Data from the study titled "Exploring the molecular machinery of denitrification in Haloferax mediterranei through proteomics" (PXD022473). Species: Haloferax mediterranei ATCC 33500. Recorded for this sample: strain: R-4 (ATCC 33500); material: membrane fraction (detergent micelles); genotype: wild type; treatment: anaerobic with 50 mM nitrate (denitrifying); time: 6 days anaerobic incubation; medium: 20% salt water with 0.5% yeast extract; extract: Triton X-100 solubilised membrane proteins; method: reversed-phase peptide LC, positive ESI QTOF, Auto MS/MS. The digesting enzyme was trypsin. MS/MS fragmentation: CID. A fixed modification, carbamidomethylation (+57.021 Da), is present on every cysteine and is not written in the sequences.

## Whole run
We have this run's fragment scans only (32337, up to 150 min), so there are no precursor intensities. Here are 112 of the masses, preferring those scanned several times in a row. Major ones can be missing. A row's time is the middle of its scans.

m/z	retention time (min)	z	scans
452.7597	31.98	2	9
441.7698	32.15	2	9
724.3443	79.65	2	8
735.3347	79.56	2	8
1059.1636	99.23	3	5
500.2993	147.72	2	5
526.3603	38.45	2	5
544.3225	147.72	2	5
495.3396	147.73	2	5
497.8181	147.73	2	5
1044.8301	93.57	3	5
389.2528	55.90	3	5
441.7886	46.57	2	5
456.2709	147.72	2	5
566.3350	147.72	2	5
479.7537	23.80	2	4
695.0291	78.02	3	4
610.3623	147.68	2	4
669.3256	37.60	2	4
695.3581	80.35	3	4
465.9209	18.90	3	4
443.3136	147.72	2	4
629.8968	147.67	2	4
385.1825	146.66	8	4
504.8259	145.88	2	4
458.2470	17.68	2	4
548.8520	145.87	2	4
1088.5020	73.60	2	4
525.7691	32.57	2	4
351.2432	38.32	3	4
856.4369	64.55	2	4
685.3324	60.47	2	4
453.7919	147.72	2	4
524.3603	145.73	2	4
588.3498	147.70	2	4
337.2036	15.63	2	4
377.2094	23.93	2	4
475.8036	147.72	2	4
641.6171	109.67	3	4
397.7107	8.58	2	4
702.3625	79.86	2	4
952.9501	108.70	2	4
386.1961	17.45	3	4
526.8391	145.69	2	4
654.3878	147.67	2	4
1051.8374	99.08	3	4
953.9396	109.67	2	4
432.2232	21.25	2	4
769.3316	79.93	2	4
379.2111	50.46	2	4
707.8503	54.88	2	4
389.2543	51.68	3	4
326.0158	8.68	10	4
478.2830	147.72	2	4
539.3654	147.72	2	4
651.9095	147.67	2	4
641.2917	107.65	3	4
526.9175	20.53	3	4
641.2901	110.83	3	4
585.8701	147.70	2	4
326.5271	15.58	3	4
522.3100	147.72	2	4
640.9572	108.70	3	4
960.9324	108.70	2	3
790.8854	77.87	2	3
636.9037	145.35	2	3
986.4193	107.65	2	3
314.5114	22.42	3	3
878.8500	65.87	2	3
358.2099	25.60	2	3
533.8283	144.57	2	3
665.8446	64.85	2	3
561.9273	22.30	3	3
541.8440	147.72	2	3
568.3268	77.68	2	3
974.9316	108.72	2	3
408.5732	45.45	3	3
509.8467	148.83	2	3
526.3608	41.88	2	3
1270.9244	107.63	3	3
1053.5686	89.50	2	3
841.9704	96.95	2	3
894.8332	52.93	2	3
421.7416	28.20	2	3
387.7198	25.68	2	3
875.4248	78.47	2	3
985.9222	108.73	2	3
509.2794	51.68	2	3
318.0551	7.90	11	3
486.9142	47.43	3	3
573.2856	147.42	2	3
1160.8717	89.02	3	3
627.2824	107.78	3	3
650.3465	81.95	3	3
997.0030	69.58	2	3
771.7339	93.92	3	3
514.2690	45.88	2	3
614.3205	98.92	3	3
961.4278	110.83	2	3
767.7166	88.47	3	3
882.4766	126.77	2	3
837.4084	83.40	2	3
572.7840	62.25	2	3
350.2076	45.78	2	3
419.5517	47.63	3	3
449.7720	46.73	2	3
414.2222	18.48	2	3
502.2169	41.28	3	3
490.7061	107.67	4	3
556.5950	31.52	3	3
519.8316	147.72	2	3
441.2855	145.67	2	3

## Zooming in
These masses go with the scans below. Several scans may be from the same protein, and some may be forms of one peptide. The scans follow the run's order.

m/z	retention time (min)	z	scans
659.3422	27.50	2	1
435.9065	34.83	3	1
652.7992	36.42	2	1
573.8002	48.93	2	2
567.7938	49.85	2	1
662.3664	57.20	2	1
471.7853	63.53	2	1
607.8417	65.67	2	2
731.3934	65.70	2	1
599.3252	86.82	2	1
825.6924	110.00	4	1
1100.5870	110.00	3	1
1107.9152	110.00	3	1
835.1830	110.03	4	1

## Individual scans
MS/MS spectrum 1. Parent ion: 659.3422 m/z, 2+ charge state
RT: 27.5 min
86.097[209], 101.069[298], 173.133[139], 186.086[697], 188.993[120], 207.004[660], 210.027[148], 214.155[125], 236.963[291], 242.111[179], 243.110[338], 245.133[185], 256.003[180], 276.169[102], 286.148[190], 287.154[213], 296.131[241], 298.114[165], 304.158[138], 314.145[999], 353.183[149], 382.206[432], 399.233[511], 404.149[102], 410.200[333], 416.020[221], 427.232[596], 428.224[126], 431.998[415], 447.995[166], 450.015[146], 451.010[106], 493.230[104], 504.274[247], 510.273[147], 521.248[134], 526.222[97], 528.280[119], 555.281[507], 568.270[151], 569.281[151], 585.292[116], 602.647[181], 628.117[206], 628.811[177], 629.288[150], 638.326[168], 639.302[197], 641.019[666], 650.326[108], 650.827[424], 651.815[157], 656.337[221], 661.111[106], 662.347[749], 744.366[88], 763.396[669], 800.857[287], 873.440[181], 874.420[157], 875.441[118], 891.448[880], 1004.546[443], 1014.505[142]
Annotated peaks:
304.158  y2 +ER
504.274  y4 +SI
662.347  y6 +GT
763.396  y7 +T
382.206  y7++
891.448  y8 +Q
1004.546  y9 +I
186.086  b3 +AGG
314.145  b4 +Q
427.232  b5 +I
555.281  b6 +Q
656.337  b7 +T
1014.505  b11
286.148  y2-H2O
399.233  y3-H2O
873.440  y8-H2O
874.420  y8-NH3
296.131  b4-H2O
410.200  b5-NH3
638.326  b7-H2O
639.302  b7-NH3
101.069  a2
650.326  parent-H2O++
650.827  parent-NH3++
243.110  internal GGQ
86.097  immonium L/I
ID: AGGQIQTGTSIER
Est. probability: 99%
Protein: Uncharacterized protein (HFX_0293, I3R1C2)

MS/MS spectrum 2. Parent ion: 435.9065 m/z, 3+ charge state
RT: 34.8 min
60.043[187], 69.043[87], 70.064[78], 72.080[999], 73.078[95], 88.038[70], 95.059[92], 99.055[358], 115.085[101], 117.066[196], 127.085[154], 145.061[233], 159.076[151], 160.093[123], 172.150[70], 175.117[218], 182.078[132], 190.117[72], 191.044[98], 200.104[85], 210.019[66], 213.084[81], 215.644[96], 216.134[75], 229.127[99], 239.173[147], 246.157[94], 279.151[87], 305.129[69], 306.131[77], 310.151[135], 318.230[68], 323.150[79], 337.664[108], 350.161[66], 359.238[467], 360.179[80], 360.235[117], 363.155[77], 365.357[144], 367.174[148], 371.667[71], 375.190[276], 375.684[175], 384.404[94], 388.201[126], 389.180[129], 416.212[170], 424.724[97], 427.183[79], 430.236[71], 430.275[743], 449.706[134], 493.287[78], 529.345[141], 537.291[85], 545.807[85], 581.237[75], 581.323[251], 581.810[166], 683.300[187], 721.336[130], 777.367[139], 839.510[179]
Annotated peaks:
175.117  y1 +R
246.157  y2 +A
359.238  y3 +L
430.275  y4 +A
215.644  y4++
529.345  y5 +V
839.510  y8 +PNV
545.807  y10++ +NH
581.323  y11++ +A
145.061  b2 +GS
777.367  b8
389.180  b8++
229.127  y2-NH3
537.291  y10-NH3++
117.066  a2
430.236  parent-NH3+++
159.076  internal SA
60.043  immonium S
70.064  immonium P
72.080  immonium V
ID: GSANHPNVVALAR
Est. probability: 99%
Protein: Endoglucanase (celM, I3R887)

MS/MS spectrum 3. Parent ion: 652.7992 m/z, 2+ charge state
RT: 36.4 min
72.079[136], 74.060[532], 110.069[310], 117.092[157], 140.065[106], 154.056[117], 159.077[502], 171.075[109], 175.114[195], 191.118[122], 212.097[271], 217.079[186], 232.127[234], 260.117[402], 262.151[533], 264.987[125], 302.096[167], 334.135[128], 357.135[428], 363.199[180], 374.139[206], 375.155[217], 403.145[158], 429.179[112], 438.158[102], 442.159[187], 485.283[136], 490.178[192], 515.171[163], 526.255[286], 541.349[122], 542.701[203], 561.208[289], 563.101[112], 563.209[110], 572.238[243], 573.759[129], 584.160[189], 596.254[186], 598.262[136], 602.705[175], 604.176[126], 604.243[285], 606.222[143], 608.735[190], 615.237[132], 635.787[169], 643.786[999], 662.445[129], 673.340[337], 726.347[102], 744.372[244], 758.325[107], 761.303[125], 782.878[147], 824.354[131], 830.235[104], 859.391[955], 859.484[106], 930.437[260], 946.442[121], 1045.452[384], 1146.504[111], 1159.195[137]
Annotated peaks:
262.151  y2 +SR
363.199  y3 +T
526.255  y4 +Y
673.340  y5 +F
744.372  y6 +A
859.391  y7 +D
930.437  y8 +A
1045.452  y9 +D
1146.504  y10 +T
573.759  y10++
159.077  b2 +TG
375.155  b4 +TD
561.208  b6 +AD
726.347  y6-H2O
357.135  b4-H2O
761.303  b8-H2O
74.060  a1
232.127  a3
643.786  parent-H2O++
302.096  internal DAD
403.145  internal TDAD
ID: TGTDADAFYTSR
Est. probability: 90%
Protein: Endoglucanase (celM, I3R887)

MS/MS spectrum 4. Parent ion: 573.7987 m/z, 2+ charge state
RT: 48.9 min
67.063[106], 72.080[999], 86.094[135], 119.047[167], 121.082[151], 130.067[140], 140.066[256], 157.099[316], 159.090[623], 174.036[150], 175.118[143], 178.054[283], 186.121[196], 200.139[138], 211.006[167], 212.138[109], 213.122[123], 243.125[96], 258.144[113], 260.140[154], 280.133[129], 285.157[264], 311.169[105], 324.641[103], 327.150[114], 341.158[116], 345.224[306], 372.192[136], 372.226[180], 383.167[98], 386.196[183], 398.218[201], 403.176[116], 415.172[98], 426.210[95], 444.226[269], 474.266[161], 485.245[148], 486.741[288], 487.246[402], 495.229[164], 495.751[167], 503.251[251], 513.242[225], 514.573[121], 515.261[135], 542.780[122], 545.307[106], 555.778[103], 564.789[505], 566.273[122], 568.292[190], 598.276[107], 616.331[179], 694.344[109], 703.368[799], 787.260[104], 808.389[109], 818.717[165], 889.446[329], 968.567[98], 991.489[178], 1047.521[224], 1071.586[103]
Annotated peaks:
175.118  y1 +R
345.224  y3 +GL
474.266  y4 +E
545.307  y5 +A
616.331  y6 +A
703.368  y7 +S
889.446  y8 +W
495.751  y9++ +T
1047.521  y10 +G
157.099  b2 +VG
258.144  b3 +T
444.226  b4 +W
486.741  y9-H2O++
487.246  y9-NH3++
515.261  y10-H2O++
426.210  b4-H2O
513.242  b5-H2O
564.789  parent-H2O++
72.080  immonium V
86.094  immonium L/I
159.090  immonium W
ID: VGTWSAAEGLR
Est. probability: 99%
Protein: Endoglucanase (celM, I3R887)

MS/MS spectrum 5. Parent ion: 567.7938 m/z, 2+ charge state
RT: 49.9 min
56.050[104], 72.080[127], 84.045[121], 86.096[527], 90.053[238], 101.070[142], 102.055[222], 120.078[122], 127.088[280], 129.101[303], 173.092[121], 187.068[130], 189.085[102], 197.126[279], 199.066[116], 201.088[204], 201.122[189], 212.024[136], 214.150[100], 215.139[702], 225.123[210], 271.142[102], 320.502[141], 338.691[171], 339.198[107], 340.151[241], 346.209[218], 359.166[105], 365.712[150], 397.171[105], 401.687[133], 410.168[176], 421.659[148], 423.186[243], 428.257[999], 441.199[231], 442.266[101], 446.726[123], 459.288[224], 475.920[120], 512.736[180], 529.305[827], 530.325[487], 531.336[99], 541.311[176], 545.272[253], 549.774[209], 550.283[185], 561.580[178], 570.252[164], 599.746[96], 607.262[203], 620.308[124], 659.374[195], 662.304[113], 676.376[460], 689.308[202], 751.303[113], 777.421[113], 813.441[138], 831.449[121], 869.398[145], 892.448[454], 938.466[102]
Annotated peaks:
428.257  y4
529.305  y5 +T
676.376  y6 +F
338.691  y6++
777.421  y7 +T
892.448  y8 +D
446.726  y8++
225.123  b2-H2O
340.151  b3-H2O
441.199  b4-H2O
689.308  b6-H2O
102.055  a1
215.139  a2
197.126  internal PV
72.080  immonium V
84.045  immonium E-H2O
86.096  immonium L/I
120.078  immonium F
ID: ELDTFTGPVR
Est. probability: 99%
Protein: Uncharacterized protein (HFX_0293, I3R1C2)

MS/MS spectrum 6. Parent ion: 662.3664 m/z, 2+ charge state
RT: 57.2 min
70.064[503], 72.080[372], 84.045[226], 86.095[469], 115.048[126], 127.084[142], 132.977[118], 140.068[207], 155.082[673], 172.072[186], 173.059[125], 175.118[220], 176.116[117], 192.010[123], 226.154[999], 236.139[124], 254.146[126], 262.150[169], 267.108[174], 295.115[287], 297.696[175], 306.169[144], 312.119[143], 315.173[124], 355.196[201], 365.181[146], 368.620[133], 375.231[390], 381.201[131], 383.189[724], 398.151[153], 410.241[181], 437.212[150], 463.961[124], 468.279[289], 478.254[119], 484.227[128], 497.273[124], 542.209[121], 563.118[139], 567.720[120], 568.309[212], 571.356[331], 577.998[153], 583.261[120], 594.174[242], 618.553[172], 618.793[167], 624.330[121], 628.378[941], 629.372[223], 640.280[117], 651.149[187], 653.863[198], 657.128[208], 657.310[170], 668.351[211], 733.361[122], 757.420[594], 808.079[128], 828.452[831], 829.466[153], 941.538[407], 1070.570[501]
Annotated peaks:
175.118  y1 +R
262.150  y2 +S
375.231  y3 +I
571.356  y5 +PV
628.378  y6 +G
757.420  y7 +E
828.452  y8 +A
941.538  y9 +L
1070.570  y10 +E
155.082  b2 +GP
254.146  b3 +V
383.189  b4 +E
236.139  b3-H2O
365.181  b4-H2O
226.154  a3
355.196  a4
653.863  parent-NH3++
70.064  immonium P
72.080  immonium V
84.045  immonium E-H2O
86.095  immonium L/I
ID: GPVELAEGPVISR
Est. probability: 99%
Protein: Endoglucanase (celM, I3R887)

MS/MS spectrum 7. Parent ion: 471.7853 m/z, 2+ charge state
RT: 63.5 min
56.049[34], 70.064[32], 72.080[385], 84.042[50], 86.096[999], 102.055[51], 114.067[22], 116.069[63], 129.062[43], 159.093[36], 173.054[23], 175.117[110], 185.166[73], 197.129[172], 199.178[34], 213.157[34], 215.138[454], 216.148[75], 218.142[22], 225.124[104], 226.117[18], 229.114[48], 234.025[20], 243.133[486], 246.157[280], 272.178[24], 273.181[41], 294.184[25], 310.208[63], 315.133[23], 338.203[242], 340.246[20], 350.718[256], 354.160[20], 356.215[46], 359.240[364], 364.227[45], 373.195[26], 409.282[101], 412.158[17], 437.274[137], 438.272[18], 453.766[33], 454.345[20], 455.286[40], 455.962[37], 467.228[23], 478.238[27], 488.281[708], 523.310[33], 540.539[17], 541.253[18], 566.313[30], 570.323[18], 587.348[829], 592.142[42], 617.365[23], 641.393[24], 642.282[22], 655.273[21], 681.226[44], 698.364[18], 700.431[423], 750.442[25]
Annotated peaks:
175.117  y1 +R
246.157  y2 +A
359.240  y3 +L
488.281  y4 +E
587.348  y5 +V
294.184  y5++
700.431  y6 +L
350.718  y6++
243.133  b2 +EL
356.215  b3 +L
455.286  b4 +V
570.323  y5-NH3
225.124  b2-H2O
338.203  b3-H2O
437.274  b4-H2O
566.313  b5-H2O
750.442  b7-H2O
102.055  a1
215.138  a2
213.157  internal LV
72.080  immonium V
86.096  immonium L/I
ID: ELLVELAR
Est. probability: 99%
Protein: Uncharacterized protein (HFX_0293, I3R1C2)

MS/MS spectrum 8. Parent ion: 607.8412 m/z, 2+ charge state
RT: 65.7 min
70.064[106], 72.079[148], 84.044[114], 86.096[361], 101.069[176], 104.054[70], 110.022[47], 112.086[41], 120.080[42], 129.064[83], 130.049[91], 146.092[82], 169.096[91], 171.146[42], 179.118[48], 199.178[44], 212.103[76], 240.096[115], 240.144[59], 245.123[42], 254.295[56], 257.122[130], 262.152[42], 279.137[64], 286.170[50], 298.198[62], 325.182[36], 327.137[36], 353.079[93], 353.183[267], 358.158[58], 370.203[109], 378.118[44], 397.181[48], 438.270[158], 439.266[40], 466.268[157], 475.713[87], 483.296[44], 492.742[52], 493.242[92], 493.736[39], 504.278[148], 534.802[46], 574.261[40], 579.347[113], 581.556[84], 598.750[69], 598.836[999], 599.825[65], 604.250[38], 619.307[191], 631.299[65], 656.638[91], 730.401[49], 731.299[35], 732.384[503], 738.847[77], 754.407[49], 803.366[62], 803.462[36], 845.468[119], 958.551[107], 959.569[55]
Annotated peaks:
262.152  y2 +SR
504.278  y4 +EL
619.307  y5 +D
732.384  y6 +I
845.468  y7 +I
958.551  y8 +L
257.122  b2 +QQ
370.203  b3 +L
483.296  b4 +I
245.123  y2-NH3
534.802  y9-H2O++
240.096  b2-NH3
353.183  b3-NH3
466.268  b4-NH3
579.347  b5-NH3
101.069  a1
598.836  parent-H2O++
358.158  internal IDE
84.044  immonium E-H2O
86.096  immonium L/I
112.086  immonium R-NH3
ID: QQLIIDELSR
Est. probability: 99%
Protein: Uncharacterized protein (HFX_0293, I3R1C2)

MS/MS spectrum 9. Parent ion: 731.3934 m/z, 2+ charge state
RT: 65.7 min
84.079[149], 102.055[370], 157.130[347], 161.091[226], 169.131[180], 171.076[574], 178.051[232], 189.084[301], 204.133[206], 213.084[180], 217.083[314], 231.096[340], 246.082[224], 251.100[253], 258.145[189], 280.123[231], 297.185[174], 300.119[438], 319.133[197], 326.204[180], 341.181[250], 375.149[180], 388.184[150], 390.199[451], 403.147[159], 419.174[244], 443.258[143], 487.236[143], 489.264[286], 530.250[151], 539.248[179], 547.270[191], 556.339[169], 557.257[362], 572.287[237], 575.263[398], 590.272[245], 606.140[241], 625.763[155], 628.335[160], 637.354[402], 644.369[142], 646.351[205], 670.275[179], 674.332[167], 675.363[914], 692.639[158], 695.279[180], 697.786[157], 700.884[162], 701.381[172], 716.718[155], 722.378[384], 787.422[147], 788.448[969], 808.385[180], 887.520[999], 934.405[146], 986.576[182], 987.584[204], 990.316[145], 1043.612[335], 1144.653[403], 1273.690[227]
Annotated peaks:
204.133  y2 +GK
390.199  y4 +AD
489.264  y5 +V
675.363  y7 +SV
788.448  y8 +L
887.520  y9 +V
986.576  y10 +V
1043.612  y11 +G
1144.653  y12 +T
1273.690  y13 +E
637.354  y13++
189.084  b2 +TS
419.174  b4 +ET
575.263  b6 +GV
674.332  b7 +V
787.422  b8 +L
628.335  y13-H2O++
171.076  b2-H2O
300.119  b3-H2O
557.257  b6-H2O
161.091  a2
547.270  a6
722.378  parent-H2O++
213.084  internal ET-H2O
217.083  internal SE
231.096  internal ET
258.145  internal TGV
375.149  internal SETG
84.079  immonium K-NH3
102.055  immonium E
987.584  y10 iso1
ID: TSETGVVLSVVADGK
Est. probability: 99%
Protein: Uncharacterized protein (HFX_0293, I3R1C2)

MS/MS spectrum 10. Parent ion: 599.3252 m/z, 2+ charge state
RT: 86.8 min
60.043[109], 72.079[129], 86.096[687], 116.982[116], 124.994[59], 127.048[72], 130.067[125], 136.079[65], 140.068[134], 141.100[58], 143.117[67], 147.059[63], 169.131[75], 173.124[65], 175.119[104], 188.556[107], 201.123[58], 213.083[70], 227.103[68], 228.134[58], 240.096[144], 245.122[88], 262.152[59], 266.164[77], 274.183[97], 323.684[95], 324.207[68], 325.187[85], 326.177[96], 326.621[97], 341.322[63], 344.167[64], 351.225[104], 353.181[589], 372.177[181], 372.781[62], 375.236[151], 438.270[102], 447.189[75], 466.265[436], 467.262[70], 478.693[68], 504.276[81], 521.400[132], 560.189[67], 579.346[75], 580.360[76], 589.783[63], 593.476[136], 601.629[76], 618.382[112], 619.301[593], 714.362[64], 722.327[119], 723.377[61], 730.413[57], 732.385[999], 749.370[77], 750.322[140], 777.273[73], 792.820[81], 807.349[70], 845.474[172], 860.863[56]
Compared with scan 8, this peptide measures about 17.03 Da lighter. The peaks in common include scan 8's y2, y4, y5, y6 and y7. Shifted by that mass: that scan's b2 to 240.096, b3 to 353.181, b4 to 466.265.
Annotated peaks:
175.119  y1 +R
262.152  y2 +S
375.236  y3 +L
504.276  y4 +E
619.301  y5 +D
732.385  y6 +I
845.474  y7 +I
240.096  b2 +(pyro)-QQ
353.181  b3 +L
466.265  b4 +I
579.346  b5 +I
245.122  y2-NH3
325.187  a3
438.270  a4
201.123  internal LS
60.043  immonium S
86.096  immonium L/I
ID: (pyro)-QQLIIDELSR
Est. probability: 99%
Protein: Uncharacterized protein (HFX_0293, I3R1C2)

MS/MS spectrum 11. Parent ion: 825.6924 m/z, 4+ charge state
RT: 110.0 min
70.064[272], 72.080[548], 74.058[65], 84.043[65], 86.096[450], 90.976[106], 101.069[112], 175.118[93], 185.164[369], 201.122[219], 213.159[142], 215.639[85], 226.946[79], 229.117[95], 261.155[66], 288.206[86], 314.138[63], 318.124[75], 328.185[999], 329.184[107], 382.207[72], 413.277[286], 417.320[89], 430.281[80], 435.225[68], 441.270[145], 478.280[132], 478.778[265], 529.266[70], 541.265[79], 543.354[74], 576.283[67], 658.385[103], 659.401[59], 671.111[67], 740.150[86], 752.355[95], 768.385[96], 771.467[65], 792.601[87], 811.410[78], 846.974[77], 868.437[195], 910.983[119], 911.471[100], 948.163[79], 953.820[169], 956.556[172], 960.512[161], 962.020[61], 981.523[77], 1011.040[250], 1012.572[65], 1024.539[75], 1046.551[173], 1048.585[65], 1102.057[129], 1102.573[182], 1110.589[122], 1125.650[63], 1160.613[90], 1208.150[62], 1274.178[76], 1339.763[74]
Annotated peaks:
175.118  y1 +R
288.206  y2 +L
430.281  y4 +AA
215.639  y4++
543.354  y5 +L
658.385  y6 +D
771.467  y7 +L
478.280  y9++ +PS
1012.572  y10 +G
1125.650  y11 +L
1339.763  y13 +VD
910.983  y17++
960.512  y18++ +V
1011.040  y19++ +T
1046.551  y20++ +A
1110.589  y21++ +Q
953.820  y27+++
213.159  b2 +VL
328.185  b3 +D
441.270  b4 +I
868.437  b8
981.523  b9 +L
1102.057  y21-NH3++
1208.150  y23-NH3++
185.164  a2
413.277  a4
201.122  internal TV
229.117  internal LD
70.064  immonium P
72.080  immonium V
84.043  immonium E-H2O
86.096  immonium L/I
101.069  immonium Q
ID: VLDIPESNLVQATVESQHVDLGPSLDLAALR
Est. probability: 99%
Protein: Uncharacterized protein (HFX_0293, I3R1C2)

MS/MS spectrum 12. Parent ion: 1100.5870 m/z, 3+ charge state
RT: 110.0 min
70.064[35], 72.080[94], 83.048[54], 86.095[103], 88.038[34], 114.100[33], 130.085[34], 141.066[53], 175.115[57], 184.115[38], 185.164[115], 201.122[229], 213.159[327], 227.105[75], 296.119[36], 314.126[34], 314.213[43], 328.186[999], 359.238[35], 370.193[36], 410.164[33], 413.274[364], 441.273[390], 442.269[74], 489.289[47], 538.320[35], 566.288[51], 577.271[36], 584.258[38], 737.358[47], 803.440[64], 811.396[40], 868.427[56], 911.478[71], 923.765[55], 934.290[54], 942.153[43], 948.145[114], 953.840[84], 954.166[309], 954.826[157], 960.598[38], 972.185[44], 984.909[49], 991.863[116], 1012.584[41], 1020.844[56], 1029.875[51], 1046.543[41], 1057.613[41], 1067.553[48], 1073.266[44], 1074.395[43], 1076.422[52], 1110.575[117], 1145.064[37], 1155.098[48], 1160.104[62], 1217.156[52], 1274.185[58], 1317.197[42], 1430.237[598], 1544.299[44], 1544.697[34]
The same neutral mass as scan 11, at another charge and at about the same time. Shared peaks include that scan's b2, b3, b4, b8, y1, y10, y20++ and y21++.
Annotated peaks:
175.115  y1 +R
359.238  y3 +AL
1012.584  y10
1046.543  y20++
1110.575  y21++ +Q
1160.104  y22++ +V
1317.197  y25++ +SNL
1430.237  y27++ +PE
1544.299  y29++ +DI
1067.553  y30+++ +L
213.159  b2 +VL
328.186  b3 +D
441.273  b4 +I
538.320  b5 +P
868.427  b8 +ESN
185.164  a2
413.274  a4
201.122  internal TV
70.064  immonium P
72.080  immonium V
86.095  immonium L/I
88.038  immonium D
ID: VLDIPESNLVQATVESQHVDLGPSLDLAALR
Est. probability: 90%
Protein: Uncharacterized protein (HFX_0293, I3R1C2)

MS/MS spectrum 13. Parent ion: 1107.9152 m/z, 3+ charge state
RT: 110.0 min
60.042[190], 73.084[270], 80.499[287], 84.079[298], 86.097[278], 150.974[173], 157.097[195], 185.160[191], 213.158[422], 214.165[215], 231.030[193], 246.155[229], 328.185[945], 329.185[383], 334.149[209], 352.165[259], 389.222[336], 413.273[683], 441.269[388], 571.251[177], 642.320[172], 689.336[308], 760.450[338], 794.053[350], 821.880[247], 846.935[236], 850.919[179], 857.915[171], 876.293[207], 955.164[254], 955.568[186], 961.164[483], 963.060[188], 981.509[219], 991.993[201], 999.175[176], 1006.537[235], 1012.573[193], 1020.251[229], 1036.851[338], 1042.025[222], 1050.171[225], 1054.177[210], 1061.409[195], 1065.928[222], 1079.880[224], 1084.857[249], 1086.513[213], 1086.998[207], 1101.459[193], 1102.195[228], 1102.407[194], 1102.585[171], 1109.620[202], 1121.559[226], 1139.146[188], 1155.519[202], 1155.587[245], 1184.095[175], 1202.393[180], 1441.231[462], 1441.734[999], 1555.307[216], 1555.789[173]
Annotated peaks:
955.568  y9
1012.573  y10 +G
1121.559  y21++
1441.231  y27++
1555.307  y29++ +DI
213.158  b2 +VL
328.185  b3 +D
441.269  b4 +I
981.509  b9
991.993  b18++
1155.587  b21++ +VDL
1184.095  b22++ +G
413.273  a4
86.097  immonium L/I
1441.734  y27++ iso1
ID: VLDIPESNLVQATVESQHVDLGPSLDLAALR with a sodium ion in place of a proton (+21.982 Da); the site is not settled
Est. probability: 40%
Protein: Uncharacterized protein (HFX_0293, I3R1C2), if the peptide is right

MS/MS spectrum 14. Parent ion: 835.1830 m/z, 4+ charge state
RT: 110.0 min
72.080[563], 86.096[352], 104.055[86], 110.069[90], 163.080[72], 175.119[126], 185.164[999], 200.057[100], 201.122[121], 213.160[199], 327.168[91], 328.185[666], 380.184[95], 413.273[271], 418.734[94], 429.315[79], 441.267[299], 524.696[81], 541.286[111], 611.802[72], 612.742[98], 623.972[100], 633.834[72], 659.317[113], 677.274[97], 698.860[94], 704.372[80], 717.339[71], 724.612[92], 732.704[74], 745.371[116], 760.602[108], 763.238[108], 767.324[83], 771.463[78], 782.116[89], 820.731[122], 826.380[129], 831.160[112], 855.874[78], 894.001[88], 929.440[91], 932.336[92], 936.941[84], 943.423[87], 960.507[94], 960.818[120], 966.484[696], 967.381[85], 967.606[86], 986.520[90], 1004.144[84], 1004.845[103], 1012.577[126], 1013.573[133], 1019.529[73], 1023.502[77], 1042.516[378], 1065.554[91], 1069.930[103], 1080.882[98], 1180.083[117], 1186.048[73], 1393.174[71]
Annotated peaks:
175.119  y1 +R
771.463  y7
1012.577  y10 +GPS
960.507  y18++
966.484  y27+++
1042.516  y29+++ +DI
213.160  b2 +VL
328.185  b3 +D
441.267  b4 +I
185.164  a2
413.273  a4
201.122  internal TV
72.080  immonium V
86.096  immonium L/I
110.069  immonium H
1013.573  y10 iso1
ID: VLDIPESNLVQATVESQHVDLGPSLDLAALR with a potassium ion in place of a proton (+37.956 Da) (unlocalised)
Est. probability: 40%
Protein: Uncharacterized protein (HFX_0293, I3R1C2), if the peptide is right

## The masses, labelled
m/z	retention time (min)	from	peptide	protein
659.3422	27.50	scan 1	AGGQIQTGTSIER	Uncharacterized protein (I3R1C2)
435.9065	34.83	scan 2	GSANHPNVVALAR	celM
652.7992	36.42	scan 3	TGTDADAFYTSR	celM
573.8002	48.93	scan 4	VGTWSAAEGLR	celM
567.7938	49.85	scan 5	ELDTFTGPVR	Uncharacterized protein (I3R1C2)
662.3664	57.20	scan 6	GPVELAEGPVISR	celM
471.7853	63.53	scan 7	ELLVELAR	Uncharacterized protein (I3R1C2)
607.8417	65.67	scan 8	QQLIIDELSR	Uncharacterized protein (I3R1C2)
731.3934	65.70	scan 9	TSETGVVLSVVADGK	Uncharacterized protein (I3R1C2)
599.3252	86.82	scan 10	(pyro)-QQLIIDELSR	Uncharacterized protein (I3R1C2)
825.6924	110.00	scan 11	VLDIPESNLVQATVESQHVDLGPSLDLAALR	Uncharacterized protein (I3R1C2)
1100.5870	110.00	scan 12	VLDIPESNLVQATVESQHVDLGPSLDLAALR	Uncharacterized protein (I3R1C2)
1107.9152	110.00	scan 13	VLDIPESNLVQATVESQHVDLGPSLDLAALR plus a sodium ion in place of a proton (+21.982 Da), site not determined (only a guess)	Uncharacterized protein (I3R1C2), if the peptide is right
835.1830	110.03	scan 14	VLDIPESNLVQATVESQHVDLGPSLDLAALR + a potassium ion in place of a proton (+37.956 Da) (site open) (only a guess)	Uncharacterized protein (I3R1C2), if the peptide is right

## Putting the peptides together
- Scans 1, 5, 7, 8, 9, 10, 11 and 12: 6 peptides of Uncharacterized protein (HFX_0293, I3R1C2). These scans cover residues 53-96, 107-116, 144-151, 189-198 and 218-232 of its 442 residues. Scans 13 and 14 may belong here too.
- Scans 2, 3, 4 and 6: 4 peptides of Endoglucanase (celM, I3R887). These scans cover residues 180-190, 248-273 and 292-303 of its 354 residues.